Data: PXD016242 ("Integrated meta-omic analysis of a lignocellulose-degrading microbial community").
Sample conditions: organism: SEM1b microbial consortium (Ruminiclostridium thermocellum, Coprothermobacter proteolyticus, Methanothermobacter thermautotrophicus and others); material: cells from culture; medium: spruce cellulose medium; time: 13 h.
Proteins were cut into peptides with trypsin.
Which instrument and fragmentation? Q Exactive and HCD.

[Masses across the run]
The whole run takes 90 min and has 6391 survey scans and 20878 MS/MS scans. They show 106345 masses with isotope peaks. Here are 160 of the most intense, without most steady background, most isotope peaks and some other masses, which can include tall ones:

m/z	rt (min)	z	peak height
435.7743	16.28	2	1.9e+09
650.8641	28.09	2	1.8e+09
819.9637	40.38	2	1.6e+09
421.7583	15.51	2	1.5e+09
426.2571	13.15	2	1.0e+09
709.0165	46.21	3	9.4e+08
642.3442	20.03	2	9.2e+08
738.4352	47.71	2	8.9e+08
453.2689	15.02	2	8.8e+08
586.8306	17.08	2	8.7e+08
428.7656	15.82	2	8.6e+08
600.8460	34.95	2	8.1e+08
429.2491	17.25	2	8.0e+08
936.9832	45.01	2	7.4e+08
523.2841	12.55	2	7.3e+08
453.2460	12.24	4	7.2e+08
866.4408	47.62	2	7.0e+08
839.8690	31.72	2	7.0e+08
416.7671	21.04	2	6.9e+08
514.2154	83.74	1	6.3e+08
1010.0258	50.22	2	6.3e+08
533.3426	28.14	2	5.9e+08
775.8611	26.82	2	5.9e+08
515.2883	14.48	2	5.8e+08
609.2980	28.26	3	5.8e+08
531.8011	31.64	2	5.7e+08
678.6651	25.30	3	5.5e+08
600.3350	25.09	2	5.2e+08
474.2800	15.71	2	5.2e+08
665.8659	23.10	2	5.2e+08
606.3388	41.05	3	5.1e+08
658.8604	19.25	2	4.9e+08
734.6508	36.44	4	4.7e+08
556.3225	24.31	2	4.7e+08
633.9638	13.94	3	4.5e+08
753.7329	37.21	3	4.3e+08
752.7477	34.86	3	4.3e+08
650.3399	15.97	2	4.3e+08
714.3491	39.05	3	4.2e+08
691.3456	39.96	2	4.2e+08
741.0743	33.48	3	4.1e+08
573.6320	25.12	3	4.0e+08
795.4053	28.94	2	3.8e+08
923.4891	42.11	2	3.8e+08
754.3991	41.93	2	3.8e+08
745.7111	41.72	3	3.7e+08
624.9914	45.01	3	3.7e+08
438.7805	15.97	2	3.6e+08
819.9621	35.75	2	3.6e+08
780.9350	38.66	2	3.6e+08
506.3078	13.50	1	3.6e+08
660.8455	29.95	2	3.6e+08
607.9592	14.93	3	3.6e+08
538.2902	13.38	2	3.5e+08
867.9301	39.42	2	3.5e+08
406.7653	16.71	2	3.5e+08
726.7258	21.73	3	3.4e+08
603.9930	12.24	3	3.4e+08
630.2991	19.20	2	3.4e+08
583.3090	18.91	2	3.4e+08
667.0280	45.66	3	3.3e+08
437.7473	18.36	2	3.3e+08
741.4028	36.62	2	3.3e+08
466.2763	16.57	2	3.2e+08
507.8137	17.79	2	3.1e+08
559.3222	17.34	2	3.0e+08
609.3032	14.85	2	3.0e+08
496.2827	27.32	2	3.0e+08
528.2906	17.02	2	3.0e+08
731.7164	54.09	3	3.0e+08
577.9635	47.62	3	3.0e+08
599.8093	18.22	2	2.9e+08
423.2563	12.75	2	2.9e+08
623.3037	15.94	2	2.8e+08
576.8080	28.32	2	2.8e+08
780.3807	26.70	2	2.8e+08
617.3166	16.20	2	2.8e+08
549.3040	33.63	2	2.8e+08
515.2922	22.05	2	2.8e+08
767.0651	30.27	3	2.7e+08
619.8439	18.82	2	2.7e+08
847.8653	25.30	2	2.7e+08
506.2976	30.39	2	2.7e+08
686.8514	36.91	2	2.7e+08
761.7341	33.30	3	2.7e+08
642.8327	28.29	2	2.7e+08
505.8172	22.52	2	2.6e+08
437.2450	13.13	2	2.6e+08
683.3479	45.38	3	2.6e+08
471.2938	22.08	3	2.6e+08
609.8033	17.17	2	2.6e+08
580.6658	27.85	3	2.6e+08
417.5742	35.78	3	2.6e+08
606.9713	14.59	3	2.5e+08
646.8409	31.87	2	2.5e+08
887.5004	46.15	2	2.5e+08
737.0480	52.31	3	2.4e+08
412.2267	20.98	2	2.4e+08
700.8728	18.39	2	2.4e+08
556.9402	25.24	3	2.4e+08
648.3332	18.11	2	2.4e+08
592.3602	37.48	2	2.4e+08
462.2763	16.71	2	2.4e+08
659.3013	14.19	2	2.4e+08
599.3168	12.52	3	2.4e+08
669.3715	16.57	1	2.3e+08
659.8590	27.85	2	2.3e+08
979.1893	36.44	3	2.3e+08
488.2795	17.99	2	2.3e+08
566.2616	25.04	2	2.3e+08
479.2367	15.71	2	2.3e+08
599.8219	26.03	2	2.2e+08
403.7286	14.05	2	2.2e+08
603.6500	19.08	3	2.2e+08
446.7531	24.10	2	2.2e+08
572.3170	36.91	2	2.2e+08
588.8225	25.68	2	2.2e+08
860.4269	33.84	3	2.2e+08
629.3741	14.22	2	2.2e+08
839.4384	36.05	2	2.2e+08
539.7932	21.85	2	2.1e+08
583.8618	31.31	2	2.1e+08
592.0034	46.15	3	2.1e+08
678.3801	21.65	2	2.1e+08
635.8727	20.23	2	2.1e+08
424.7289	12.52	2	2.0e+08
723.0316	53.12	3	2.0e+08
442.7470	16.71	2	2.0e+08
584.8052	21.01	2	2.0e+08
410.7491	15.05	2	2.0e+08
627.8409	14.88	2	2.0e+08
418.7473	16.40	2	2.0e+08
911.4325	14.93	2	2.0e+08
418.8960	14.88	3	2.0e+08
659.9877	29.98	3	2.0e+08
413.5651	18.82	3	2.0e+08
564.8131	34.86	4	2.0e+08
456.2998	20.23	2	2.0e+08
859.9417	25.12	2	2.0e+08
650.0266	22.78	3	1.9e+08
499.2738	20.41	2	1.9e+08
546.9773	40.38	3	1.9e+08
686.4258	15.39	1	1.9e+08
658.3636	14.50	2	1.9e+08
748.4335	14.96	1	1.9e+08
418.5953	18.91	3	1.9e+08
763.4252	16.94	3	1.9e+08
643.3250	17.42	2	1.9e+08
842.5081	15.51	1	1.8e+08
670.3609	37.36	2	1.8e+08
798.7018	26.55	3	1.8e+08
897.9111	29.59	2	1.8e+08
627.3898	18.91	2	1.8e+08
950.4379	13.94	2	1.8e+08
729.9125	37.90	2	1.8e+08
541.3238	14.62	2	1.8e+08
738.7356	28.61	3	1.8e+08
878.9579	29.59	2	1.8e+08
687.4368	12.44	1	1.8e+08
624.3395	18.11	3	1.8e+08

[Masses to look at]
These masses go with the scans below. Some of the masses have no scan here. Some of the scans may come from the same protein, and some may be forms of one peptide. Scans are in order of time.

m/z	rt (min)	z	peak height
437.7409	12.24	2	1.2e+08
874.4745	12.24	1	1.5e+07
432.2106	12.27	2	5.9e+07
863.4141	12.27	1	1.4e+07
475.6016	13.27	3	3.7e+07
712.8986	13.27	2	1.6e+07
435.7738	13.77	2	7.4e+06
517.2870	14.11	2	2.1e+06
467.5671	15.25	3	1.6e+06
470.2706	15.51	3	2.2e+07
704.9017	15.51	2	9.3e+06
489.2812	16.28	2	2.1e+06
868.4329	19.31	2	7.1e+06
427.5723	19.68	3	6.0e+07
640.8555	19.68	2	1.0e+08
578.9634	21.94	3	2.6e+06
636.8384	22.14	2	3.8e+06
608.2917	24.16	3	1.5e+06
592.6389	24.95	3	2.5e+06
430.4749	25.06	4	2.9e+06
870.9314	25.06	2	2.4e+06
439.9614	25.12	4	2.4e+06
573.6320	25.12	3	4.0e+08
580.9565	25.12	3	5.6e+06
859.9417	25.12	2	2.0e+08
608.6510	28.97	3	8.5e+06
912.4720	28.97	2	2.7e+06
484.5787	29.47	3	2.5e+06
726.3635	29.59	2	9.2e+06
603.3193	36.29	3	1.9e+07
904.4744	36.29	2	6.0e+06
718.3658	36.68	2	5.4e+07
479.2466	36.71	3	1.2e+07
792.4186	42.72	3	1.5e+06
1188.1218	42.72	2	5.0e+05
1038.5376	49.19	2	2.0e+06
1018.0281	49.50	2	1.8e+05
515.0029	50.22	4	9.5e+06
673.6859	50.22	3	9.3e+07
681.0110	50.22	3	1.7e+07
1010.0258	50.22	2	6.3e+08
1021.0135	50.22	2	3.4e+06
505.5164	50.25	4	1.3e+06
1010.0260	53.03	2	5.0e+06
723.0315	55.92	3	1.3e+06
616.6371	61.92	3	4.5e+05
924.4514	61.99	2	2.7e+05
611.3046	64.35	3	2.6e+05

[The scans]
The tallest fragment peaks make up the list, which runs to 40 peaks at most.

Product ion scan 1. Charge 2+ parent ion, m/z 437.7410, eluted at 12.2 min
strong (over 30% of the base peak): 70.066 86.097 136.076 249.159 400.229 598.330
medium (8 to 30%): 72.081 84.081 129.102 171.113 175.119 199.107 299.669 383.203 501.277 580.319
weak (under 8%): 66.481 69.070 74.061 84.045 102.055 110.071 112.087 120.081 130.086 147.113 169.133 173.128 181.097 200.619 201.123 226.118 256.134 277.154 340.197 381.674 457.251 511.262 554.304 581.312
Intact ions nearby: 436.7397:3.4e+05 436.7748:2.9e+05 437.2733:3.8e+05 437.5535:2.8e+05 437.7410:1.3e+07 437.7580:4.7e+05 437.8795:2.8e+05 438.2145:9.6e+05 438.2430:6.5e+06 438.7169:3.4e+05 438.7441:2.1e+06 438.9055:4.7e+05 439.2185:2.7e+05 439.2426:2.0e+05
Annotated peaks: 175.119 = y1, 400.229 = y3, 501.277 = y4, 598.330 = y5, 299.669 = y5++, 277.154 = b2, 383.203 = y3-NH3, 580.319 = y5-H2O, 249.159 = a2, 171.113 = int(PT-CO), 181.097 = int(PT-H2O), 199.107 = int(PT), 226.118 = int(PQ), 70.066 = immonium P, 74.061 = immonium T, 84.045 = immonium Q-NH3, 86.097 = immonium L/I, 112.087 = immonium R-NH3, 136.076 = immonium Y
Peptide matches: {"YIPTPQR": 0.95}

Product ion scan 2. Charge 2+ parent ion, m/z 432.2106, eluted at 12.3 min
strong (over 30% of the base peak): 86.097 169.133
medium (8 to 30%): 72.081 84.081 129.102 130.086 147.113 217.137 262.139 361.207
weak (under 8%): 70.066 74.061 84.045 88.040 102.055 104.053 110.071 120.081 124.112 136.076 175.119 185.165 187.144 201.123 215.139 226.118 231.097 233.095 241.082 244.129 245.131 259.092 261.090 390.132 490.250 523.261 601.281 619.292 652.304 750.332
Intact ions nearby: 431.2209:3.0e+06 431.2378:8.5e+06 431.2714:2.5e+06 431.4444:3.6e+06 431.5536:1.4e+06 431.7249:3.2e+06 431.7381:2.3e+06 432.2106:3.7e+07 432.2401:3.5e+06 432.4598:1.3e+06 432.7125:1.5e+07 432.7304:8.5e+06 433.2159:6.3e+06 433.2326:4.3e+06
Annotated peaks: 147.113 = y1, 262.139 = y2, 361.207 = y3, 490.250 = y4, 619.292 = y5, 750.332 = y6, 245.131 = b2, 129.102 = y1-H2O, 130.086 = y1-NH3, 244.129 = y2-H2O, 601.281 = y5-H2O, 217.137 = a2, 231.097 = int(EE-CO), 233.095 = int(ME-CO), 241.082 = int(EE-H2O), 259.092 = int(EE), 261.090 = int(ME), 390.132 = int(MEE), 72.081 = immonium V, 84.045 = immonium E-H2O, 84.081 = immonium K-NH3, 86.097 = immonium L/I, 88.040 = immonium D, 102.055 = immonium E, 104.053 = immonium M
Peptide matches: {"LMEEVDK": 0.90}

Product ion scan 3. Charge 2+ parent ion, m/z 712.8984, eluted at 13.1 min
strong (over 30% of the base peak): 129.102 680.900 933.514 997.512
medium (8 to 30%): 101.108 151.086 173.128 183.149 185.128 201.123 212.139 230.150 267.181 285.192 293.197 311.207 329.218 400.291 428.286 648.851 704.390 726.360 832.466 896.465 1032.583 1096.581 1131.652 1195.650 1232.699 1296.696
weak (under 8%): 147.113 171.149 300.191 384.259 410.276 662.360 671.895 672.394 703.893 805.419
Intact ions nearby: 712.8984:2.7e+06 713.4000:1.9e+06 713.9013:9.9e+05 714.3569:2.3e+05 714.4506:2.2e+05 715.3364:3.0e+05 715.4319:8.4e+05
Annotated peaks: 147.113 = y1, 726.360 = y5, 896.465 = y7, 997.512 = y8, 1096.581 = y9, 1195.650 = y10, 1296.696 = y11, 648.851 = y11++, 230.150 = b2, 329.218 = b3, 428.286 = b4, 129.102 = y1-H2O, 662.360 = y5-CH4SO, 832.466 = y7-CH4SO, 933.514 = y8-CH4SO, 1032.583 = y9-CH4SO, 1131.652 = y10-CH4SO, 1232.699 = y11-CH4SO, 212.139 = b2-H2O, 311.207 = b3-H2O, 410.276 = b4-H2O, 101.108 = a1, 400.291 = a4, 680.900 = parent-CH4SO++, 703.893 = parent-H2O++, 704.390 = parent-NH3++, 300.191 = int(TVV)
Peptide matches: {"KTVVTGIEM(ox)FRK": 0.99}

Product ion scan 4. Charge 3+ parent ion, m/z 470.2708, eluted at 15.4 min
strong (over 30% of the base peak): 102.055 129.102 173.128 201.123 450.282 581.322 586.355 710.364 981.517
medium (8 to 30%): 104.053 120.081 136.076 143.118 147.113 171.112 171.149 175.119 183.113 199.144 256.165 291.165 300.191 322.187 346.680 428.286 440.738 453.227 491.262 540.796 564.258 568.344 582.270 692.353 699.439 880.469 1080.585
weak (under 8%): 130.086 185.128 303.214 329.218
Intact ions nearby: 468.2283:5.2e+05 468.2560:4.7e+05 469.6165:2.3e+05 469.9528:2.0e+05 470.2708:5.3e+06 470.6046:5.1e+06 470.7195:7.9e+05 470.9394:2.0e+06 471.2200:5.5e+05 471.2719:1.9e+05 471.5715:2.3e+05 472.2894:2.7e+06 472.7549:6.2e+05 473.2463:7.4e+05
Relative to scan 3, the neutral mass is about 15.99 Da lighter. Shared peaks include scan 3's b3, b4 and y1. Shifted by that mass: scan 3's y5 to 710.364, y7 to 880.469, y8 to 981.517, y9 to 1080.585.
Annotated peaks: 147.113 = y1, 303.214 = y2, 450.282 = y3, 581.322 = y4, 291.165 = y4++, 710.364 = y5, 880.469 = y7, 440.738 = y7++, 981.517 = y8, 491.262 = y8++, 1080.585 = y9, 540.796 = y9++, 329.218 = b3, 428.286 = b4, 586.355 = b6, 699.439 = b7, 129.102 = y1-H2O, 130.086 = y1-NH3, 692.353 = y5-H2O, 346.680 = y5-H2O++, 256.165 = b5-H2O++, 568.344 = b6-H2O, 143.118 = int(GI-CO), 171.112 = int(GI), 171.149 = int(VV-CO), 173.128 = int(TV-CO), 183.113 = int(TV-H2O), 199.144 = int(VV), 201.123 = int(TV), 300.191 = int(TVV), 564.258 = int(EMFR), 102.055 = immonium E, 104.053 = immonium M, 120.081 = immonium F
Peptide matches: {"KTVVTGIEMFRK": 0.99}

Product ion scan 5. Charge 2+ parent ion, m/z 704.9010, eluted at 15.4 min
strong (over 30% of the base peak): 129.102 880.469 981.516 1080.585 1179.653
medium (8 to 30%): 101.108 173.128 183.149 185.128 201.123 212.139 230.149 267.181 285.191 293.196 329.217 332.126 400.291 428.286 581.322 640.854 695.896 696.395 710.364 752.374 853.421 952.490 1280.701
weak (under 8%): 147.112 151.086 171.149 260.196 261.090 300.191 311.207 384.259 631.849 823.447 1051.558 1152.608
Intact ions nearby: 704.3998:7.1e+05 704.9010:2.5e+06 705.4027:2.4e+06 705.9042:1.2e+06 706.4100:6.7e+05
Same neutral mass as scan 4, in a different charge state and at about the same time. Recurring here: that scan's b3, b4, y1, y4, y5, y7, y8 and y9.
Annotated peaks: 147.112 = y1, 581.322 = y4, 710.364 = y5, 823.447 = y6, 880.469 = y7, 981.516 = y8, 1080.585 = y9, 1179.653 = y10, 1280.701 = y11, 640.854 = y11++, 230.149 = b2, 329.217 = b3, 428.286 = b4, 631.849 = b11++, 129.102 = y1-H2O, 212.139 = b2-H2O, 311.207 = b3-H2O, 101.108 = a1, 400.291 = a4, 695.896 = parent-H2O++, 173.128 = int(TV-CO), 201.123 = int(TV), 261.090 = int(EM), 300.191 = int(TVV), 696.395 = parent-H2O++ iso1
Peptide matches: {"KTVVTGIEMFRK": 0.99}

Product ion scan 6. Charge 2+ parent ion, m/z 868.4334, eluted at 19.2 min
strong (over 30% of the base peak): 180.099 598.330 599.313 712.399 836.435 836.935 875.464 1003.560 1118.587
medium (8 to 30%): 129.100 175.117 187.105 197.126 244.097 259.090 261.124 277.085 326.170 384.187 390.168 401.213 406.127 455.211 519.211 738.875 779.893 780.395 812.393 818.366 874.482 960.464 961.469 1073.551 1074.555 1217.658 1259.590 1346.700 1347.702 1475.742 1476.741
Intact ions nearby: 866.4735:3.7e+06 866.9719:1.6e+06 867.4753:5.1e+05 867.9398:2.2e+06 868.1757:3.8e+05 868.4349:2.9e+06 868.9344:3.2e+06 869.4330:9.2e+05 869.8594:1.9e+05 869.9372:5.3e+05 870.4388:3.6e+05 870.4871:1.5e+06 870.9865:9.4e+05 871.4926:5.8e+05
Annotated peaks: 175.117 = y1, 401.213 = y3, 599.313 = y5, 712.399 = y6, 875.464 = y7, 1003.560 = y8, 1118.587 = y9, 1217.658 = y10, 1346.700 = y11, 1475.742 = y12, 261.124 = b2, 390.168 = b3, 519.211 = b4, 384.187 = y3-NH3, 326.170 = b3-CH4SO, 455.211 = b4-CH4SO, 960.464 = b8-CH4SO, 1073.551 = b9-CH4SO, 836.435 = parent-CH4SO++, 277.085 = int(M(ox)E), 406.127 = int(M(ox)EE), 836.935 = parent-CH4SO++ iso1, 961.469 = b8-CH4SO iso1, 1074.555 = b9-CH4SO iso1, 1347.702 = y11 iso1, 1476.741 = y12 iso1
Peptide matches: {"LM(ox)EEVDKYIPTPQ(deam)R": 0.95}

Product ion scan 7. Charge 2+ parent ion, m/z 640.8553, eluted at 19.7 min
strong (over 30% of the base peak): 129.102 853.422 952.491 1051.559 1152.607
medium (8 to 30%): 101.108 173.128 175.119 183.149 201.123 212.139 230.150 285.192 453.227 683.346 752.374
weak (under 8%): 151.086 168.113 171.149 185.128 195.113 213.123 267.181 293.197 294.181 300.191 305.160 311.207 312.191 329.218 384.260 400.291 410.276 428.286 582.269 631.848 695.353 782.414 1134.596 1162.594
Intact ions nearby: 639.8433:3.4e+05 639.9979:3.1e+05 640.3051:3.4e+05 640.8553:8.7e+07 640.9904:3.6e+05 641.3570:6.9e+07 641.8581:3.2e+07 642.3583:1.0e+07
Compared with scan 5, the neutral mass is about 128.09 Da lighter. Shared peaks include that scan's b2, b3 and b4. Shifted by that mass: scan 5's y4 to 453.227 (y3 here), y5 to 582.269 (y4 here), y6 to 695.353 (y5 here), y7 to 752.374 (y6 here), y8 to 853.422 (y7 here).
Annotated peaks: 175.119 = y1, 453.227 = y3, 582.269 = y4, 695.353 = y5, 752.374 = y6, 853.422 = y7, 952.491 = y8, 1051.559 = y9, 1152.607 = y10, 230.150 = b2, 329.218 = b3, 428.286 = b4, 305.160 = y2-NH3, 1134.596 = y10-H2O, 212.139 = b2-H2O, 213.123 = b2-NH3, 311.207 = b3-H2O, 312.191 = b3-NH3, 410.276 = b4-H2O, 101.108 = a1, 400.291 = a4, 631.848 = parent-H2O++, 173.128 = int(TV-CO), 201.123 = int(TV), 300.191 = int(TVV)
Peptide matches: {"KTVVTGIEMFR": 0.99}

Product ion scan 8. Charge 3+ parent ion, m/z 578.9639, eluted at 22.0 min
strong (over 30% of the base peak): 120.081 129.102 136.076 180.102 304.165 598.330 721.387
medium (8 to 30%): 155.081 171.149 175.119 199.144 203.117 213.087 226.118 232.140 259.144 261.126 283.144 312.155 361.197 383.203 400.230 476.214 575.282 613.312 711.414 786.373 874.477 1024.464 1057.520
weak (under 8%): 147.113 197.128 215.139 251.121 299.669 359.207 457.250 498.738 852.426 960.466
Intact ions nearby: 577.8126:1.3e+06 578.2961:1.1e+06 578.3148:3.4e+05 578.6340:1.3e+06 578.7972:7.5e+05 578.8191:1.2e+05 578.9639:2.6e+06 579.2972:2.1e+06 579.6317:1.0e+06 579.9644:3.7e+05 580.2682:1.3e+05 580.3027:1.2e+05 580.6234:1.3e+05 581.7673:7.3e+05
Compared with scan 6, the neutral mass is about 0.98 Da lighter. Shared peaks include that scan's b2 and y1. Shifted by that mass: that scan's y3 to 400.230, y5 to 598.330, y6 to 711.414, y7 to 874.477.
Annotated peaks: 175.119 = y1, 400.230 = y3, 598.330 = y5, 299.669 = y5++, 711.414 = y6, 874.477 = y7, 261.126 = b2, 1024.464 = b8, 383.203 = y3-NH3, 197.128 = b2-CH4SO, 960.466 = b8-CH4SO, 136.076 = immonium Y
Peptide matches: {"LM(ox)EEVDKYIPTPQR": 0.90}

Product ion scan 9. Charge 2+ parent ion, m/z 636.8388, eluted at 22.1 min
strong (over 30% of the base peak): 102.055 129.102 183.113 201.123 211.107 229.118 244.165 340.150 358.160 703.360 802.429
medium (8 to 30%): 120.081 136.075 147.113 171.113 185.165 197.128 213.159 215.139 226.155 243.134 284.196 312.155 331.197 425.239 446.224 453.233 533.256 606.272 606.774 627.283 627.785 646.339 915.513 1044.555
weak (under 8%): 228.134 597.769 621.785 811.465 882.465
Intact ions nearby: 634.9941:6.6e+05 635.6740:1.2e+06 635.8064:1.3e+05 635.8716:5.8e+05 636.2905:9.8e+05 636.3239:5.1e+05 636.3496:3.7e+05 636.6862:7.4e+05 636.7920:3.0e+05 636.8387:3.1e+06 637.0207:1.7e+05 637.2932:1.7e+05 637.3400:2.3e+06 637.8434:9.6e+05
Annotated peaks: 147.113 = y1, 244.165 = y2, 331.197 = y3, 446.224 = y4, 533.256 = y5, 646.339 = y6, 703.360 = y7, 802.429 = y8, 915.513 = y9, 1044.555 = y10, 229.118 = b2, 358.160 = b3, 129.102 = y1-H2O, 226.155 = y2-H2O, 211.107 = b2-H2O, 340.150 = b3-H2O, 453.233 = b4-H2O, 102.055 = a1, 201.123 = a2, 171.113 = int(GL), 185.165 = int(IV-CO), 213.159 = int(IV), 215.139 = int(EI-CO), 243.134 = int(EI)
Peptide matches: {"EVEIVGLSDSPK": 0.99}

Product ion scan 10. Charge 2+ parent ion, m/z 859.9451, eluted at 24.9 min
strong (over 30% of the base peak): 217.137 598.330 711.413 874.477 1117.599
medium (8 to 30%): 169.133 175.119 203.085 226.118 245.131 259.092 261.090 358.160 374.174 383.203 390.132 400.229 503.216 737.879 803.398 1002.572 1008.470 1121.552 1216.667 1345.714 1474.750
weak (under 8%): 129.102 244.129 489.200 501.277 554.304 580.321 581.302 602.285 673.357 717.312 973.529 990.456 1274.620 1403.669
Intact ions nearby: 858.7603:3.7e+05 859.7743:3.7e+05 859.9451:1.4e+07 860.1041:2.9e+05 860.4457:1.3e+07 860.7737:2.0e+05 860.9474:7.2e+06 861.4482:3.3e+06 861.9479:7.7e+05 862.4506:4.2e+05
Compared with scan 8, this peptide measures about 15.99 Da lighter. Recurring here: that scan's y1, y3, y5, y6 and y7. Moved by the same mass: that scan's b2 to 245.131, b8 to 1008.470.
Annotated peaks: 175.119 = y1, 400.229 = y3, 501.277 = y4, 598.330 = y5, 711.413 = y6, 874.477 = y7, 1002.572 = y8, 1117.599 = y9, 1216.667 = y10, 1345.714 = y11, 673.357 = y11++, 1474.750 = y12, 737.879 = y12++, 803.398 = y13++, 245.131 = b2, 374.174 = b3, 503.216 = b4, 602.285 = b5, 717.312 = b6, 1008.470 = b8, 1121.552 = b9, 383.203 = y3-NH3, 580.321 = y5-H2O, 581.302 = y5-NH3, 990.456 = b8-H2O, 217.137 = a2, 226.118 = int(PQ), 244.129 = int(DK), 259.092 = int(EE), 261.090 = int(ME), 358.160 = int(EEV), 390.132 = int(MEE), 489.200 = int(MEEV)
Peptide matches: {"LMEEVDKYIPTPQR": 0.99}

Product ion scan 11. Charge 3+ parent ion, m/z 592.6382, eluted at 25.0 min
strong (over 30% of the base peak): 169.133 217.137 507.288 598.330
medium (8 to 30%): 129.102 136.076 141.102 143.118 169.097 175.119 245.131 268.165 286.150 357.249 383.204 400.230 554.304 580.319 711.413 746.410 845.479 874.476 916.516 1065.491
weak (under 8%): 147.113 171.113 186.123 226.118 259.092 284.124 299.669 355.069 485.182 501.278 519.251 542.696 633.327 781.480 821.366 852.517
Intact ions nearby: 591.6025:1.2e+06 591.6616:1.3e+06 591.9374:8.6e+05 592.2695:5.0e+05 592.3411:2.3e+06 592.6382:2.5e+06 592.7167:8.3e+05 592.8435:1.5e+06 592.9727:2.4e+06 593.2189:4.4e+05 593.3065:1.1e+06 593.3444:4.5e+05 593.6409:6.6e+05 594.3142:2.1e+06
Against scan 10, the neutral mass is about 57.02 Da heavier. Recurring here: that scan's b2, y1, y3, y4, y5, y6 and y7. Moved by the same mass: scan 10's b8 to 1065.491.
Annotated peaks: 175.119 = y1, 400.230 = y3, 501.278 = y4, 598.330 = y5, 299.669 = y5++, 711.413 = y6, 874.476 = y7, 245.131 = b2, 1065.491 = b8, 286.150 = y2-NH3, 383.204 = y3-NH3, 580.319 = y5-H2O, 217.137 = a2, 226.118 = int(PQ), 259.092 = int(EE), 136.076 = immonium Y
Peptide matches: {"LMEEVDK(cam)YIPTPQR": 0.60}

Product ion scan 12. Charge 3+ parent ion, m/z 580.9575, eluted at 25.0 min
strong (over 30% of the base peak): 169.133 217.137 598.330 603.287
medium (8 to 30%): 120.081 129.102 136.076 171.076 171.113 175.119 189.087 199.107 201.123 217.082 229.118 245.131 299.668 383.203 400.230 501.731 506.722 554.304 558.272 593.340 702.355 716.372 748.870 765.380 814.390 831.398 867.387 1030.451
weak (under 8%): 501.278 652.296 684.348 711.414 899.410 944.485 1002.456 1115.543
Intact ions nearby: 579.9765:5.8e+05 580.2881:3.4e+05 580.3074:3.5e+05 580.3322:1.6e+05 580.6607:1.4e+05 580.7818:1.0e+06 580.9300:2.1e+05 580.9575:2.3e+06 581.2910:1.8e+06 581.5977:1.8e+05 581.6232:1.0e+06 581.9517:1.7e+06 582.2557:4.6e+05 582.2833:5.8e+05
Relative to scan 10, this peptide measures about 21.98 Da heavier. Shared peaks include that scan's b2, y1, y3, y4, y5 and y6. Shifted by that mass, divided by the ion's charge: scan 10's b8 to 1030.451, y11++ to 684.348, y12++ to 748.870, y13++ to 814.390.
Annotated peaks: 175.119 = y1, 400.230 = y3, 501.278 = y4, 598.330 = y5, 299.668 = y5++, 711.414 = y6, 684.348 = y11++, 748.870 = y12++, 814.390 = y13++, 245.131 = b2, 867.387 = b7, 1030.451 = b8, 383.203 = y3-NH3, 506.722 = b8-H2O++, 217.137 = a2, 1002.456 = a8, 171.113 = int(PT-CO), 199.107 = int(PT), 201.123 = int(EV-CO), 229.118 = int(EV), 136.076 = immonium Y
Peptide matches: {"LMEEVDKYIPTPQR + a sodium ion in place of a proton (+21.982 Da) (site open)": 0.90}

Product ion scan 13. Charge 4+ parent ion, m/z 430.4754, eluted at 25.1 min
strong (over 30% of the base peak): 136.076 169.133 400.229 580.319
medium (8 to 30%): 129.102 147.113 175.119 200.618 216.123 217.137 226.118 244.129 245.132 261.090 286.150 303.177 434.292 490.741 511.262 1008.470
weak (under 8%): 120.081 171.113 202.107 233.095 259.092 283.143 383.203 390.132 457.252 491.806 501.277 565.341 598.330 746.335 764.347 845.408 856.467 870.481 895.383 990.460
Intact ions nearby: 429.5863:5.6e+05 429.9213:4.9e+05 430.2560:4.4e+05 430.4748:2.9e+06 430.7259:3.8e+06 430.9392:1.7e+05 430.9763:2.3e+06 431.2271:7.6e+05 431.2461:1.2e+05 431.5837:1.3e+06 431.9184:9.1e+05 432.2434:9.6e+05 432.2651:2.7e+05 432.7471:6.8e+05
Same neutral mass as scan 10, at another charge and at about the same time. The peaks in common include that scan's b2, b8, y1, y3, y4 and y5.
Annotated peaks: 175.119 = y1, 303.177 = y2, 400.229 = y3, 200.618 = y3++, 501.277 = y4, 598.330 = y5, 245.132 = b2, 845.408 = b7, 1008.470 = b8, 286.150 = y2-NH3, 383.203 = y3-NH3, 580.319 = y5-H2O, 856.467 = y7-H2O, 990.460 = b8-H2O, 217.137 = a2, 226.118 = int(PQ), 233.095 = int(ME-CO), 244.129 = int(DK), 259.092 = int(EE), 261.090 = int(ME), 390.132 = int(MEE), 136.076 = immonium Y
Peptide matches: {"LMEEVDKYIPTPQR": 0.99}

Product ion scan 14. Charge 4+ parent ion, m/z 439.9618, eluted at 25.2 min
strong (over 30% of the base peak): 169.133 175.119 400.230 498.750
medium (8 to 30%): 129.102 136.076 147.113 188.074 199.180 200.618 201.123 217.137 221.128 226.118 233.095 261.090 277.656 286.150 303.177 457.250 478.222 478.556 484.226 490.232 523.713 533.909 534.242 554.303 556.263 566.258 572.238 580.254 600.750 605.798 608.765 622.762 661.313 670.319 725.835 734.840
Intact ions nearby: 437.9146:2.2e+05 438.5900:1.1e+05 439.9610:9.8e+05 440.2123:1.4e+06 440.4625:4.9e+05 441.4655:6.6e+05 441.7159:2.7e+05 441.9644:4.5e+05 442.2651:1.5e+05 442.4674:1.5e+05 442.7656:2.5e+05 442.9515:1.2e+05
Annotated peaks: 175.119 = y1, 303.177 = y2, 400.230 = y3, 200.618 = y3++, 523.713 = b8++, 580.254 = b9++, 286.150 = y2-NH3, 217.137 = a2, 136.076 = immonium Y
Peptide matches: {"LMEEVDKYIPTPQR with a calcium ion in place of two protons (+37.947 Da) (unlocalised)": 0.40}

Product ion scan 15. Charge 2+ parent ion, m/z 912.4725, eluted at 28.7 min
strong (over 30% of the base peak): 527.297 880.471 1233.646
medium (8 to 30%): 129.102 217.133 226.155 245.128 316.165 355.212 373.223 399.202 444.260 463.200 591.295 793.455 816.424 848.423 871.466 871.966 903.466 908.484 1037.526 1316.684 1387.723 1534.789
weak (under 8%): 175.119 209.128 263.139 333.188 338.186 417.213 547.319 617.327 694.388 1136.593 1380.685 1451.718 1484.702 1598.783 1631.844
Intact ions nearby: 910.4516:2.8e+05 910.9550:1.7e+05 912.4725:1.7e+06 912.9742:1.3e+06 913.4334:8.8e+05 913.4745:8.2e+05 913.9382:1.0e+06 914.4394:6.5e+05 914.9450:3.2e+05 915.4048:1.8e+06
Annotated peaks: 175.119 = y1, 333.188 = y3, 547.319 = y5, 694.388 = y6, 793.455 = y7, 908.484 = y8, 1037.526 = y9, 1136.593 = y10, 1233.646 = y11, 617.327 = y11++, 1380.685 = y12, 1451.718 = y13, 1598.783 = y14, 848.423 = y15++, 226.155 = b2, 373.223 = b3, 444.260 = b4, 591.295 = b5, 316.165 = y3-NH3, 1316.684 = y12-CH4SO, 1387.723 = y13-CH4SO, 1534.789 = y14-CH4SO, 1631.844 = y15-CH4SO, 816.424 = y15-CH4SO++, 209.128 = b2-NH3, 355.212 = b3-H2O, 527.297 = b5-CH4SO, 880.471 = parent-CH4SO++, 903.466 = parent-H2O++, 217.133 = int(PF-CO), 245.128 = int(PF), 463.200 = int(PFAM(ox))
Peptide matches: {"KPFAM(ox)PVEDVFTITGR": 0.99}

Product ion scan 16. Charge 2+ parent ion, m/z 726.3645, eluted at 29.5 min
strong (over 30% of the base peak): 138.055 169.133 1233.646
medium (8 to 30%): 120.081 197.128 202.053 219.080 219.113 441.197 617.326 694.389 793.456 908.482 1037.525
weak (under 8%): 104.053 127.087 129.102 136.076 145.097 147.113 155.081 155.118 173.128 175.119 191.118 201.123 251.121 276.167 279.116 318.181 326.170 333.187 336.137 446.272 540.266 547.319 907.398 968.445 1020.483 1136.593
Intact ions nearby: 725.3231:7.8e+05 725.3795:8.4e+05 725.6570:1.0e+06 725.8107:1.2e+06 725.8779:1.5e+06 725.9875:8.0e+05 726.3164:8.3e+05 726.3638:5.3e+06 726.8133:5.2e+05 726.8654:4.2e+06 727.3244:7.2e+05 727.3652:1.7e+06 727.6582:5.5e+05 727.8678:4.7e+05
Against scan 15, the neutral mass is about 372.22 Da lighter. Shared peaks include scan 15's y5, y6, y7, y8, y9, y10, y11 and y11++. Moved by the same mass: scan 15's b5 to 219.080 (b2 here).
Annotated peaks: 175.119 = y1, 333.187 = y3, 446.272 = y4, 547.319 = y5, 694.389 = y6, 793.456 = y7, 908.482 = y8, 1037.525 = y9, 1136.593 = y10, 1233.646 = y11, 617.326 = y11++, 219.080 = b2, 155.081 = b2-CH4SO, 326.170 = int(PVE), 441.197 = int(PVED), 540.266 = int(PVEDV), 104.053 = immonium M, 120.081 = immonium F
Peptide matches: {"AM(ox)PVEDVFTITGR": 0.99}

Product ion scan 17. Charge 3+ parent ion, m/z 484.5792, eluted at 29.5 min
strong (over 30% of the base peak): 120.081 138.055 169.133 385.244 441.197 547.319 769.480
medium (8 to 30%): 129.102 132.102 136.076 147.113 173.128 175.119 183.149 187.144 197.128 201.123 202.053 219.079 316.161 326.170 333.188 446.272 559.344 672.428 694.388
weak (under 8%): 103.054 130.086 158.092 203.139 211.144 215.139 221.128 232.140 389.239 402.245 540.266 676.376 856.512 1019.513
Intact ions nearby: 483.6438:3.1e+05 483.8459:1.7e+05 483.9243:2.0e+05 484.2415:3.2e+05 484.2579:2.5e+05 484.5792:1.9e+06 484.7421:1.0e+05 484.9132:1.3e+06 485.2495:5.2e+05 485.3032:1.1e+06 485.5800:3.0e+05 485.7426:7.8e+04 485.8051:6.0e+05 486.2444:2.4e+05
The same neutral mass as scan 16, in a different charge state and at about the same time. Recurring here: scan 16's b2, y1, y3, y4, y5 and y6.
Annotated peaks: 175.119 = y1, 232.140 = y2, 333.188 = y3, 446.272 = y4, 547.319 = y5, 694.388 = y6, 219.079 = b2, 158.092 = y1-NH3, 316.161 = y3-NH3, 676.376 = y6-H2O, 1019.513 = y9-H2O, 326.170 = int(PVE), 441.197 = int(PVED), 540.266 = int(PVEDV), 120.081 = immonium F
Peptide matches: {"AM(ox)PVEDVFTITGR": 0.99}

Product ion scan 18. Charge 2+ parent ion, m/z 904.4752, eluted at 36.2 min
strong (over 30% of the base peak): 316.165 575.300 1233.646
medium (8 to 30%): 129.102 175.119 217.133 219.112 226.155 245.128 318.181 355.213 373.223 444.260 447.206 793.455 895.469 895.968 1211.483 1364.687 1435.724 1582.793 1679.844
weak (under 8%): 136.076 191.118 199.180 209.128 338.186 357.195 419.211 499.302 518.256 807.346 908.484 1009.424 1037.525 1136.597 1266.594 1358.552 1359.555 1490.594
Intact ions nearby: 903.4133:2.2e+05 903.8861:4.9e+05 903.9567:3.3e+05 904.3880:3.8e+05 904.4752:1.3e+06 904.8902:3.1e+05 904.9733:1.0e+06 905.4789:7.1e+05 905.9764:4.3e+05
Compared with scan 15, this peptide measures about 15.99 Da lighter. Shared peaks include that scan's b3, b4, y1, y7, y8, y9, y10 and y11. Shifted by that mass: that scan's b5 to 575.300, y12 to 1364.687, y13 to 1435.724, y14 to 1582.793.
Annotated peaks: 175.119 = y1, 793.455 = y7, 908.484 = y8, 1037.525 = y9, 1136.597 = y10, 1233.646 = y11, 1364.687 = y12, 1435.724 = y13, 1582.793 = y14, 1679.844 = y15, 226.155 = b2, 373.223 = b3, 444.260 = b4, 575.300 = b5, 316.165 = y3-NH3, 209.128 = b2-NH3, 355.213 = b3-H2O, 895.469 = parent-H2O++, 895.968 = parent-NH3++, 191.118 = int(FA-CO), 217.133 = int(PF-CO), 219.112 = int(FA), 245.128 = int(PF), 447.206 = int(PFAM)
Peptide matches: {"KPFAMPVEDVFTITGR": 0.99}

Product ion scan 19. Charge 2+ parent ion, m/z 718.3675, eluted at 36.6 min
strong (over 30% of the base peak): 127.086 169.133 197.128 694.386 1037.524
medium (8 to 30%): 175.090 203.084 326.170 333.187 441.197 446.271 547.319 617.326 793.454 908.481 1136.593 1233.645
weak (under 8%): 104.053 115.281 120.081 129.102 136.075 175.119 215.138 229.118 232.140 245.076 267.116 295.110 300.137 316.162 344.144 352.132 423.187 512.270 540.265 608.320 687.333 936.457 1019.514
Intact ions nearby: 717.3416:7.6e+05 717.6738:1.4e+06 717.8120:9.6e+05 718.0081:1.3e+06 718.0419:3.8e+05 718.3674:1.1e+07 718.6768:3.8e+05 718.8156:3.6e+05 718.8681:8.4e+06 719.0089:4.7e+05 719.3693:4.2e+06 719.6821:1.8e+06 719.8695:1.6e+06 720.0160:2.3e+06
Relative to scan 16, the neutral mass is about 15.99 Da lighter. Recurring here: that scan's y5, y6, y7, y8, y9, y10, y11 and y11++. Moved by the same mass: scan 16's b2 to 203.084.
Annotated peaks: 175.119 = y1, 232.140 = y2, 333.187 = y3, 446.271 = y4, 547.319 = y5, 694.386 = y6, 793.454 = y7, 908.481 = y8, 1037.524 = y9, 1136.593 = y10, 1233.645 = y11, 617.326 = y11++, 203.084 = b2, 300.137 = b3, 316.162 = y3-NH3, 1019.514 = y9-H2O, 608.320 = y11-H2O++, 175.090 = a2, 169.133 = int(PV-CO), 197.128 = int(PV), 215.138 = int(TI), 229.118 = int(VE), 245.076 = int(ED), 326.170 = int(PVE), 344.144 = int(VED), 441.197 = int(PVED), 540.265 = int(PVEDV), 687.333 = int(PVEDVF), 104.053 = immonium M, 120.081 = immonium F
Peptide matches: {"AMPVEDVFTITGR": 0.99}

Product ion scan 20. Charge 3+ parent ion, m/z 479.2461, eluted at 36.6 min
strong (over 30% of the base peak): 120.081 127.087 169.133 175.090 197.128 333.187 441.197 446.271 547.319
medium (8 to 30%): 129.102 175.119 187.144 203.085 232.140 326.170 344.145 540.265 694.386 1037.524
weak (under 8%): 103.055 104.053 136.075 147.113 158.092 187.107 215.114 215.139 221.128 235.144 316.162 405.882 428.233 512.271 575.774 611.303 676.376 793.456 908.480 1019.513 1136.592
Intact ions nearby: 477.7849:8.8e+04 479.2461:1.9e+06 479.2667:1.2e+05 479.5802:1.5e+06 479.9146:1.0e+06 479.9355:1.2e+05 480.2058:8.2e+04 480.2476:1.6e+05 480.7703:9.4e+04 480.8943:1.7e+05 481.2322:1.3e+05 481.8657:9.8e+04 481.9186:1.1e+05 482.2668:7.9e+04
Same neutral mass as scan 19, in a different charge state and at about the same time. Recurring here: scan 19's y3, y4, y5, y6, y7, y8, y9 and y10.
Annotated peaks: 175.119 = y1, 232.140 = y2, 333.187 = y3, 446.271 = y4, 547.319 = y5, 694.386 = y6, 793.456 = y7, 908.480 = y8, 1037.524 = y9, 1136.592 = y10, 203.085 = b2, 158.092 = y1-NH3, 215.114 = y2-NH3, 316.162 = y3-NH3, 676.376 = y6-H2O, 1019.513 = y9-H2O, 175.090 = a2, 169.133 = int(PV-CO), 187.144 = int(TI-CO), 197.128 = int(PV), 215.139 = int(TI), 326.170 = int(PVE), 344.145 = int(VED), 441.197 = int(PVED), 540.265 = int(PVEDV), 104.053 = immonium M, 120.081 = immonium F
Peptide matches: {"AMPVEDVFTITGR": 0.99}

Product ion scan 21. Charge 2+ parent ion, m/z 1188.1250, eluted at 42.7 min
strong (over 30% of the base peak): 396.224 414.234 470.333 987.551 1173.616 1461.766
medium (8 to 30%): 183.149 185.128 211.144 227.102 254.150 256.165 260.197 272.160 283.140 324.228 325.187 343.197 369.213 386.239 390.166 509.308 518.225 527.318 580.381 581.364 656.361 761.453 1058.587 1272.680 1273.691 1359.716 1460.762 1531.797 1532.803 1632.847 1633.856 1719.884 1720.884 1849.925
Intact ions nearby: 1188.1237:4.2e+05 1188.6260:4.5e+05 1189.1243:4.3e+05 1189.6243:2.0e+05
Annotated peaks: 260.197 = y2, 470.333 = y4, 761.453 = y6, 987.551 = y8, 1058.587 = y9, 1173.616 = y10, 1272.680 = y11, 1359.716 = y12, 1460.762 = y13, 1531.797 = y14, 1632.847 = y15, 1719.884 = y16, 272.160 = b3, 343.197 = b4, 414.234 = b5, 527.318 = b6, 656.361 = b7, 581.364 = y5-NH3, 254.150 = b3-H2O, 325.187 = b4-H2O, 396.224 = b5-H2O, 509.308 = b6-H2O, 386.239 = a5, 183.149 = int(PI-CO), 185.128 = int(AL), 211.144 = int(PI), 227.102 = int(PE), 256.165 = int(ALA), 324.228 = int(PIL), 390.166 = int(PEY), 518.225 = int(PEYQ), 1273.691 = y11 iso1, 1461.766 = y13 iso1, 1532.803 = y14 iso1, 1633.856 = y15 iso1, 1720.884 = y16 iso1
Peptide matches: {"SALAALESTATSVDAPEYQPILK": 0.99}

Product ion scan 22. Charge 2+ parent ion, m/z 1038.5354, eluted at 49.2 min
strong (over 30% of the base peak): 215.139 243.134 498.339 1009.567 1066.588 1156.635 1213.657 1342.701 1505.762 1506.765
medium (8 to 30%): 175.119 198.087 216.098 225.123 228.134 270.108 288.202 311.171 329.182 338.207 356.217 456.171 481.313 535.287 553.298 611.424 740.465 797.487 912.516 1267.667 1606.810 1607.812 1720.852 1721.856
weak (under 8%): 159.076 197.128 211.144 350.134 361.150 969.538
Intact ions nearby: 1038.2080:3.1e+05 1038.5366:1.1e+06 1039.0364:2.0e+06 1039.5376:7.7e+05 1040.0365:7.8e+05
Annotated peaks: 175.119 = y1, 288.202 = y2, 498.339 = y4, 611.424 = y5, 797.487 = y6, 912.516 = y7, 969.538 = y8, 1066.588 = y9, 1213.657 = y10, 1342.701 = y11, 1505.762 = y12, 1606.810 = y13, 1720.852 = y14, 243.134 = b2, 356.217 = b3, 481.313 = y4-NH3, 225.123 = b2-H2O, 338.207 = b3-H2O, 553.298 = b5-H2O, 215.139 = a2, 198.087 = int(NT-H2O), 211.144 = int(IP), 216.098 = int(NT), 228.134 = int(LN), 270.108 = int(PGD), 311.171 = int(LNT-H2O), 329.182 = int(LNT), 456.171 = int(PGDE(cam)), 1506.765 = y12 iso1, 1607.812 = y13 iso1, 1721.856 = y14 iso1
Peptide matches: {"ELLNTYEFPGDE(cam)IPIIR": 0.35, "ELLNTYEFPGD(cam)EIPIIR": 0.35, "ELLNTYE(cam)FPGDEIPIIR": 0.05}

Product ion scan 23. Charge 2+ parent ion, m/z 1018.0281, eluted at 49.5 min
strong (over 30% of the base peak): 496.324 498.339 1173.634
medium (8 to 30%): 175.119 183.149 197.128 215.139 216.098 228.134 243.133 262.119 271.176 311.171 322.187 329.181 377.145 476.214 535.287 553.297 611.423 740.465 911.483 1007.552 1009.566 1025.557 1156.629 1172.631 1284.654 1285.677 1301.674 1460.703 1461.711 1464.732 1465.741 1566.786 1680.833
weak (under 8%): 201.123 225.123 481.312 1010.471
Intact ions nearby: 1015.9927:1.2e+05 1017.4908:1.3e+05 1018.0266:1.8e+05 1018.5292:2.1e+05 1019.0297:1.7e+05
Annotated peaks: 175.119 = y1, 498.339 = y4, 611.423 = y5, 740.465 = y6, 1025.557 = y9, 1172.631 = y10, 1301.674 = y11, 1464.732 = y12, 243.133 = b2, 271.176 = y2-NH3, 481.312 = y4-NH3, 1007.552 = y9-H2O, 1284.654 = y11-NH3, 225.123 = b2-H2O, 553.297 = b5-H2O, 215.139 = a2, 311.171 = int(LNT-H2O), 329.181 = int(LNT), 1173.634 = y10 iso1, 1465.741 = y12 iso1
Peptide matches: {"ELLNTYEFP(ox)GDEIPIIR": 0.70}

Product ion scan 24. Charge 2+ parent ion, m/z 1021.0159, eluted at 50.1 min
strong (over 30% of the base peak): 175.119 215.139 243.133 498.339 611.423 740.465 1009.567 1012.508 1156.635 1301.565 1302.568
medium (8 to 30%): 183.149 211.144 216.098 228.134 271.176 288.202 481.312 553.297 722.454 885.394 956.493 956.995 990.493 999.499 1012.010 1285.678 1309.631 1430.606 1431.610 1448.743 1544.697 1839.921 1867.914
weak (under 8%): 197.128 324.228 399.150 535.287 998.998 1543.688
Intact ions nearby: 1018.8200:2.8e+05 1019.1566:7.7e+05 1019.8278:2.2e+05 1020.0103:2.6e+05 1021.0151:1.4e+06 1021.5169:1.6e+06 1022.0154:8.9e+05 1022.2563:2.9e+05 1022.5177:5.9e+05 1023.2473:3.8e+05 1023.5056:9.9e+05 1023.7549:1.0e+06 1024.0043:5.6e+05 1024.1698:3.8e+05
Annotated peaks: none made
Peptide matches: no peptide assigned

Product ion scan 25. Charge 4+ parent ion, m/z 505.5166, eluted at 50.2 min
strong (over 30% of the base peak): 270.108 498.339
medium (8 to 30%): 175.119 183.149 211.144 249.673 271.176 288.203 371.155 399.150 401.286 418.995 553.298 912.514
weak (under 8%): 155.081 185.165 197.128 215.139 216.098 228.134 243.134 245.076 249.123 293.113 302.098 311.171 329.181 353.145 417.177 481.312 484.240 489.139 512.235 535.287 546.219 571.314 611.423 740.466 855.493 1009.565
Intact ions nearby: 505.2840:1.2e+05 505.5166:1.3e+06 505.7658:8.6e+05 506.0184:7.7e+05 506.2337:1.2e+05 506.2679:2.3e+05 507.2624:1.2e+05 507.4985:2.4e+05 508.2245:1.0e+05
Annotated peaks: 175.119 = y1, 288.203 = y2, 401.286 = y3, 498.339 = y4, 249.673 = y4++, 611.423 = y5, 740.466 = y6, 855.493 = y7, 912.514 = y8, 1009.565 = y9, 243.134 = b2, 571.314 = b5, 271.176 = y2-NH3, 481.312 = y4-NH3, 553.298 = b5-H2O, 215.139 = a2, 155.081 = int(PG), 183.149 = int(IP-CO), 211.144 = int(IP), 216.098 = int(NT), 228.134 = int(LN), 245.076 = int(DE), 270.108 = int(PGD), 293.113 = int(YE), 302.098 = int(GDE), 311.171 = int(LNT-H2O), 329.181 = int(LNT), 399.150 = int(PGDE), 417.177 = int(FPGD), 512.235 = int(PGDEI)
Peptide matches: {"ELLNTYEFPGDEIPIIR": 0.99}

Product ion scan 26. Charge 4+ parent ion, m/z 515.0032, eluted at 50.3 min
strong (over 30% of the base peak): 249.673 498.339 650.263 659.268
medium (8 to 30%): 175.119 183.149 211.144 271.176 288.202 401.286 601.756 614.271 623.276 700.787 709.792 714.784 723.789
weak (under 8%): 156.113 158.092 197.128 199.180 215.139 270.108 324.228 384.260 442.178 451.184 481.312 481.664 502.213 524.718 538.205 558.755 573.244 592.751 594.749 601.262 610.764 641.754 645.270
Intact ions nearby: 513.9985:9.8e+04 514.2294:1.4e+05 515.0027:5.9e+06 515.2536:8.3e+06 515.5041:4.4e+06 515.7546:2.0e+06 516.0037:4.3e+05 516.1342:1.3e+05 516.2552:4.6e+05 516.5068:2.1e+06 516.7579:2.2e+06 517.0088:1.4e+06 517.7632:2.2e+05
Annotated peaks: 175.119 = y1, 288.202 = y2, 401.286 = y3, 498.339 = y4, 249.673 = y4++, 158.092 = y1-NH3, 271.176 = y2-NH3, 384.260 = y3-NH3, 481.312 = y4-NH3, 215.139 = a2, 183.149 = int(IP-CO), 211.144 = int(IP), 270.108 = int(PGD), 324.228 = int(IPI)
Peptide matches: {"ELLNTYEFPGDEIPIIR, carrying a calcium ion in place of two protons (+37.947 Da) at an undetermined site": 0.40}

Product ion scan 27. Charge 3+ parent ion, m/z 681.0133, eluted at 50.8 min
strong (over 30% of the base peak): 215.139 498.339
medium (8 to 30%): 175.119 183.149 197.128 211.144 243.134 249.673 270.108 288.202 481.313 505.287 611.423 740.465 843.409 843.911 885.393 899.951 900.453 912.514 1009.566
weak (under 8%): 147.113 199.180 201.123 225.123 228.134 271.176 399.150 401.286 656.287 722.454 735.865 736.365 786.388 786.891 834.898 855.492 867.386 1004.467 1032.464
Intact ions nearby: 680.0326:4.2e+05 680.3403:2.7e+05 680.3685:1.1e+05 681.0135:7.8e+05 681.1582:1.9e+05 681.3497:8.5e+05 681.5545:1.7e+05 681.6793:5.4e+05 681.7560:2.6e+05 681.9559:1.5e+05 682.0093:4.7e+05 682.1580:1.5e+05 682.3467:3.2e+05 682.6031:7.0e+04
Compared with scan 25, this peptide measures about 21.98 Da heavier. Recurring here: that scan's y3, y4, y4++, y5, y6, y7, y8 and y9.
Annotated peaks: 175.119 = y1, 288.202 = y2, 401.286 = y3, 498.339 = y4, 249.673 = y4++, 611.423 = y5, 740.465 = y6, 855.492 = y7, 912.514 = y8, 1009.566 = y9, 505.287 = y9++, 735.865 = y12++, 786.388 = y13++, 843.409 = y14++, 899.951 = y15++, 243.134 = b2, 885.393 = b7, 1032.464 = b8, 271.176 = y2-NH3, 481.313 = y4-NH3, 722.454 = y6-H2O, 834.898 = y14-NH3++, 225.123 = b2-H2O, 867.386 = b7-H2O, 215.139 = a2, 1004.467 = a8, 183.149 = int(IP-CO), 211.144 = int(IP), 228.134 = int(LN), 270.108 = int(PGD), 399.150 = int(PGDE), 736.365 = y12++ iso1, 786.891 = y13++ iso1, 843.911 = y14++ iso1, 900.453 = y15++ iso1
Peptide matches: {"ELLNTYEFPGDEIPIIR with a sodium ion in place of a proton (+21.982 Da) (unlocalised)": 0.90}

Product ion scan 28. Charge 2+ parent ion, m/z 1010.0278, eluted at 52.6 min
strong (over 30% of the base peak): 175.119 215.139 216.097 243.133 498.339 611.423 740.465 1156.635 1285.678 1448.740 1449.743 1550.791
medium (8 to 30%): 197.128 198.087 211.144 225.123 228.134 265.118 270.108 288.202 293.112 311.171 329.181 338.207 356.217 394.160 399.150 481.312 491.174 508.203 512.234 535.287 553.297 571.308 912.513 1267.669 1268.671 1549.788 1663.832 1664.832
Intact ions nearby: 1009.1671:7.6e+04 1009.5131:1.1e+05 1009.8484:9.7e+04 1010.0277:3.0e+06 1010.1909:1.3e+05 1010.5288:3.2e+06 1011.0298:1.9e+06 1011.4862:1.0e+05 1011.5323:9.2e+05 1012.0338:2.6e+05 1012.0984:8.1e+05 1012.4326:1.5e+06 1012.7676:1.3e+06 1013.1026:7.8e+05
Same neutral mass as scan 25, at another charge, but 2 min later. Recurring here: that scan's b2, b5, y1, y2, y4, y5, y6 and y8.
Annotated peaks: 175.119 = y1, 288.202 = y2, 498.339 = y4, 611.423 = y5, 740.465 = y6, 912.513 = y8, 1156.635 = y10, 1285.678 = y11, 1448.740 = y12, 1549.788 = y13, 1663.832 = y14, 243.133 = b2, 356.217 = b3, 571.308 = b5, 481.312 = y4-NH3, 1267.669 = y11-H2O, 225.123 = b2-H2O, 338.207 = b3-H2O, 553.297 = b5-H2O, 215.139 = a2, 198.087 = int(NT-H2O), 211.144 = int(IP), 216.097 = int(NT), 228.134 = int(LN), 265.118 = int(TY), 270.108 = int(PGD), 293.112 = int(YE), 311.171 = int(LNT-H2O), 329.181 = int(LNT), 394.160 = int(TYE), 399.150 = int(PGDE), 508.203 = int(NTYE), 512.234 = int(PGDEI), 1268.671 = y11-H2O iso1, 1449.743 = y12 iso1, 1550.791 = y13 iso1, 1664.832 = y14 iso1
Peptide matches: {"ELLNTYEFPGDEIPIIR": 0.99}

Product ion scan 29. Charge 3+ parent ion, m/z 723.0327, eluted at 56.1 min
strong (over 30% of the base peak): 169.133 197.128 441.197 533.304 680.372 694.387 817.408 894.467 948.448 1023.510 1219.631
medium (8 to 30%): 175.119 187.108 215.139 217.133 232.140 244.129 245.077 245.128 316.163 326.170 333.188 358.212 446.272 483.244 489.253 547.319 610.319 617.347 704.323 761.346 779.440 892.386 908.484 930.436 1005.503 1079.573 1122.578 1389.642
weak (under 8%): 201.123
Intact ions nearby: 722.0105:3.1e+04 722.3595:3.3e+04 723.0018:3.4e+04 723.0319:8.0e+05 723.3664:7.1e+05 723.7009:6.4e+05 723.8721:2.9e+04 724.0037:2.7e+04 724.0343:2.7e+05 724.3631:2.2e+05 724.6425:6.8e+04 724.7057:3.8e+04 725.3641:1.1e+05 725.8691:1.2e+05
Compared with scan 15, this peptide measures about 343.15 Da heavier. Recurring here: scan 15's y1, y3, y5, y6 and y8.
Annotated peaks: 175.119 = y1, 232.140 = y2, 333.188 = y3, 446.272 = y4, 547.319 = y5, 694.387 = y6, 908.484 = y8, 316.163 = y3-NH3, 201.123 = a2
Peptide matches: {"DIDKPFAM(ox)PVEDVFTITGR": 0.90}

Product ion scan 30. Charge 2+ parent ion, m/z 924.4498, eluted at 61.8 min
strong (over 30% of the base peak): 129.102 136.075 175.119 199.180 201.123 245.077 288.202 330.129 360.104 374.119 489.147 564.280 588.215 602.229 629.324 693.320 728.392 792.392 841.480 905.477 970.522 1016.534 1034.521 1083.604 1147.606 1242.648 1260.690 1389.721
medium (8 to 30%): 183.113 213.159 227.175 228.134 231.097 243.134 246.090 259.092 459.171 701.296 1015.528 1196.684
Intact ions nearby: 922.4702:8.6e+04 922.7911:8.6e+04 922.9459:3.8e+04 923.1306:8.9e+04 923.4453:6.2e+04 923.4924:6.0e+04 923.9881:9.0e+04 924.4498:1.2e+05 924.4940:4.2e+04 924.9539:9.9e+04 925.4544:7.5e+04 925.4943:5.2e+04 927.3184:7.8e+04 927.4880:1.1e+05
Annotated peaks: 175.119 = y1, 288.202 = y2, 564.280 = y4, 693.320 = y5, 792.392 = y6, 905.477 = y7, 1034.521 = y8, 1147.606 = y9, 1260.690 = y10, 1389.721 = y11, 330.129 = b3, 459.171 = b4, 588.215 = b5, 701.296 = b6, 629.324 = y5-CH4SO, 728.392 = y6-CH4SO, 841.480 = y7-CH4SO, 970.522 = y8-CH4SO, 1083.604 = y9-CH4SO, 1196.684 = y10-CH4SO, 360.104 = int(DDE), 374.119 = int(DEE), 489.147 = int(DDEE)
Peptide matches: {"VDDEELLELVEM(ox)EIR": 0.99}

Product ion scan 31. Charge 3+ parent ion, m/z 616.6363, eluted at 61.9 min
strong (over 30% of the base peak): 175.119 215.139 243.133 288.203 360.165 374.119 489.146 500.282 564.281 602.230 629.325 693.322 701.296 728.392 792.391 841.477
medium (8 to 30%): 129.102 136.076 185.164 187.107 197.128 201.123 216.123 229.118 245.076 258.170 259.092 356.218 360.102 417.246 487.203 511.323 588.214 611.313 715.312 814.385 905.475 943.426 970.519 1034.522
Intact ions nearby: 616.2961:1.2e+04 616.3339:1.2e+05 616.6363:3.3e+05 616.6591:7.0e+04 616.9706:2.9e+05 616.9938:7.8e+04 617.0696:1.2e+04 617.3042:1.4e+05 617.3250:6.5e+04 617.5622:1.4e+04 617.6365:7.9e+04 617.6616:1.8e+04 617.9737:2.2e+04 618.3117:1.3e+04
The same neutral mass as scan 30, in a different charge state and at about the same time. The peaks in common include scan 30's b6, y1, y2, y4, y5, y6, y7 and y8.
Annotated peaks: 175.119 = y1, 288.203 = y2, 417.246 = y3, 564.281 = y4, 693.322 = y5, 792.391 = y6, 905.475 = y7, 1034.522 = y8, 588.214 = b5, 701.296 = b6, 814.385 = b7, 943.426 = b8, 500.282 = y4-CH4SO, 629.325 = y5-CH4SO, 728.392 = y6-CH4SO, 841.477 = y7-CH4SO, 970.519 = y8-CH4SO, 187.107 = a2, 356.218 = int(ELL), 360.102 = int(DDE), 374.119 = int(DEE), 487.203 = int(DEEL), 489.146 = int(DDEE)
Peptide matches: {"VDDEELLELVEM(ox)EIR": 0.99}

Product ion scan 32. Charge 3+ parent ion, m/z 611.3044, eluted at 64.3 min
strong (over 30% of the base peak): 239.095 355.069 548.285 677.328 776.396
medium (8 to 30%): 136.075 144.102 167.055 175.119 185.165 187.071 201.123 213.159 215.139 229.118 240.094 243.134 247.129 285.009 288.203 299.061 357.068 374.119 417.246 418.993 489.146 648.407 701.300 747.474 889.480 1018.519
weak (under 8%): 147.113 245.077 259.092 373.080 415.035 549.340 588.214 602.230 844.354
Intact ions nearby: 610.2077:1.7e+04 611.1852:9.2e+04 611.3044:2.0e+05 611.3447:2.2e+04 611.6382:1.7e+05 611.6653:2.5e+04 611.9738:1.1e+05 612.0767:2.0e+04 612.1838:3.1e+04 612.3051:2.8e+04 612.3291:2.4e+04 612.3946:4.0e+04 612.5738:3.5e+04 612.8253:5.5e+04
Against scan 30, this peptide measures about 15.99 Da lighter. Shared peaks include scan 30's b5, b6, y1 and y2. Moved by the same mass: scan 30's y4 to 548.285, y5 to 677.328, y6 to 776.396, y7 to 889.480, y8 to 1018.519.
Annotated peaks: 175.119 = y1, 288.203 = y2, 417.246 = y3, 548.285 = y4, 677.328 = y5, 776.396 = y6, 889.480 = y7, 1018.519 = y8, 588.214 = b5, 701.300 = b6, 374.119 = int(DEE), 489.146 = int(DDEE)
Peptide matches: {"VDDEELLELVEMEIR": 0.99}

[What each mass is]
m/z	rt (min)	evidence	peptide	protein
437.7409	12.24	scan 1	YIPTPQR	tuf
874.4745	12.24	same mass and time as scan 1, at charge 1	YIPTPQR	tuf
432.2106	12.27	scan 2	LMEEVDK	tuf
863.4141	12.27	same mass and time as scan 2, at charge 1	LMEEVDK	tuf
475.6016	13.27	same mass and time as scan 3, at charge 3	KTVVTGIEM(ox)FRK	tuf
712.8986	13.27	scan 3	KTVVTGIEM(ox)FRK	tuf
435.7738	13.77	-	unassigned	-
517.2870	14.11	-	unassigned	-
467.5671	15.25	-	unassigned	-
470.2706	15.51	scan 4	KTVVTGIEMFRK	tuf
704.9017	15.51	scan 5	KTVVTGIEMFRK	tuf
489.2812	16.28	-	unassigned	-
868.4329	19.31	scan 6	LM(ox)EEVDKYIPTPQ(deam)R	tuf
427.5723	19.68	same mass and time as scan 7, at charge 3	KTVVTGIEMFR	tuf
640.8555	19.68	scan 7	KTVVTGIEMFR	tuf
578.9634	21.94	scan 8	LM(ox)EEVDKYIPTPQR	tuf
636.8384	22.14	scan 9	EVEIVGLSDSPK	tuf
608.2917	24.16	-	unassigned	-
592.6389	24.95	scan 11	LMEEVDK(cam)YIPTPQR (uncertain)	tuf, if the peptide is right
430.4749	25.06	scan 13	LMEEVDKYIPTPQR	tuf
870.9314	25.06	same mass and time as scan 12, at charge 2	LMEEVDKYIPTPQR plus a sodium ion in place of a proton (+21.982 Da), site not determined	tuf
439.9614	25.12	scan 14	LMEEVDKYIPTPQR, carrying a calcium ion in place of two protons (+37.947 Da) at an undetermined site (only a guess)	tuf, if the peptide is right
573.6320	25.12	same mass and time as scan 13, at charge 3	LMEEVDKYIPTPQR	tuf
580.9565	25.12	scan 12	LMEEVDKYIPTPQR, carrying a sodium ion in place of a proton (+21.982 Da) at an undetermined site	tuf
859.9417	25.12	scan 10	LMEEVDKYIPTPQR	tuf
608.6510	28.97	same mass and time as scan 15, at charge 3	KPFAM(ox)PVEDVFTITGR	tuf
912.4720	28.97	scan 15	KPFAM(ox)PVEDVFTITGR	tuf
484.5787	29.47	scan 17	AM(ox)PVEDVFTITGR	tuf
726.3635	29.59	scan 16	AM(ox)PVEDVFTITGR	tuf
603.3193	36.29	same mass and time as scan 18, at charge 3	KPFAMPVEDVFTITGR	tuf
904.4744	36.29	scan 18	KPFAMPVEDVFTITGR	tuf
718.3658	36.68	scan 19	AMPVEDVFTITGR	tuf
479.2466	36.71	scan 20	AMPVEDVFTITGR	tuf
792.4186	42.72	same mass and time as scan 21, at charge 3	SALAALESTATSVDAPEYQPILK	tuf
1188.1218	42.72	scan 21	SALAALESTATSVDAPEYQPILK	tuf
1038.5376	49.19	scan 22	ELLNTYEFPGDE(cam)IPIIR (only a guess)	tuf, if the peptide is right
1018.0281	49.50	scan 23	ELLNTYEFP(ox)GDEIPIIR (uncertain)	tuf, if the peptide is right
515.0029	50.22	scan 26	ELLNTYEFPGDEIPIIR with a calcium ion in place of two protons (+37.947 Da); the site is not settled (only a guess)	tuf, if the peptide is right
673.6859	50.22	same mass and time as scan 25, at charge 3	ELLNTYEFPGDEIPIIR	tuf
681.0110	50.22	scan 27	ELLNTYEFPGDEIPIIR plus a sodium ion in place of a proton (+21.982 Da), site not determined	tuf
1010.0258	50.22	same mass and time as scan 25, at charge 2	ELLNTYEFPGDEIPIIR	tuf
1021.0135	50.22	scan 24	unassigned	-
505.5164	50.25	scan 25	ELLNTYEFPGDEIPIIR	tuf
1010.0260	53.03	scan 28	ELLNTYEFPGDEIPIIR	tuf
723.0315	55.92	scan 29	DIDKPFAM(ox)PVEDVFTITGR	tuf
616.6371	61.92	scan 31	VDDEELLELVEM(ox)EIR	tuf
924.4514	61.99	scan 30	VDDEELLELVEM(ox)EIR	tuf
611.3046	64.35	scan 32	VDDEELLELVEMEIR	tuf

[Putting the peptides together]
- Scans 1, 2, 3, 4, 5, 6, 7, 8, 9, 10, 12, 13, 15, 16, 17, 18, 19, 20, 21, 25, 27, 28, 29, 30, 31 and 32: 12 peptides of Elongation factor Tu (tuf, A3DJ00, Acetivibrio thermocellus). These scans cover residues 141-172, 174-229 and 247-270 of its 400 residues. Scans 11, 14, 22, 23 and 26 may belong here too.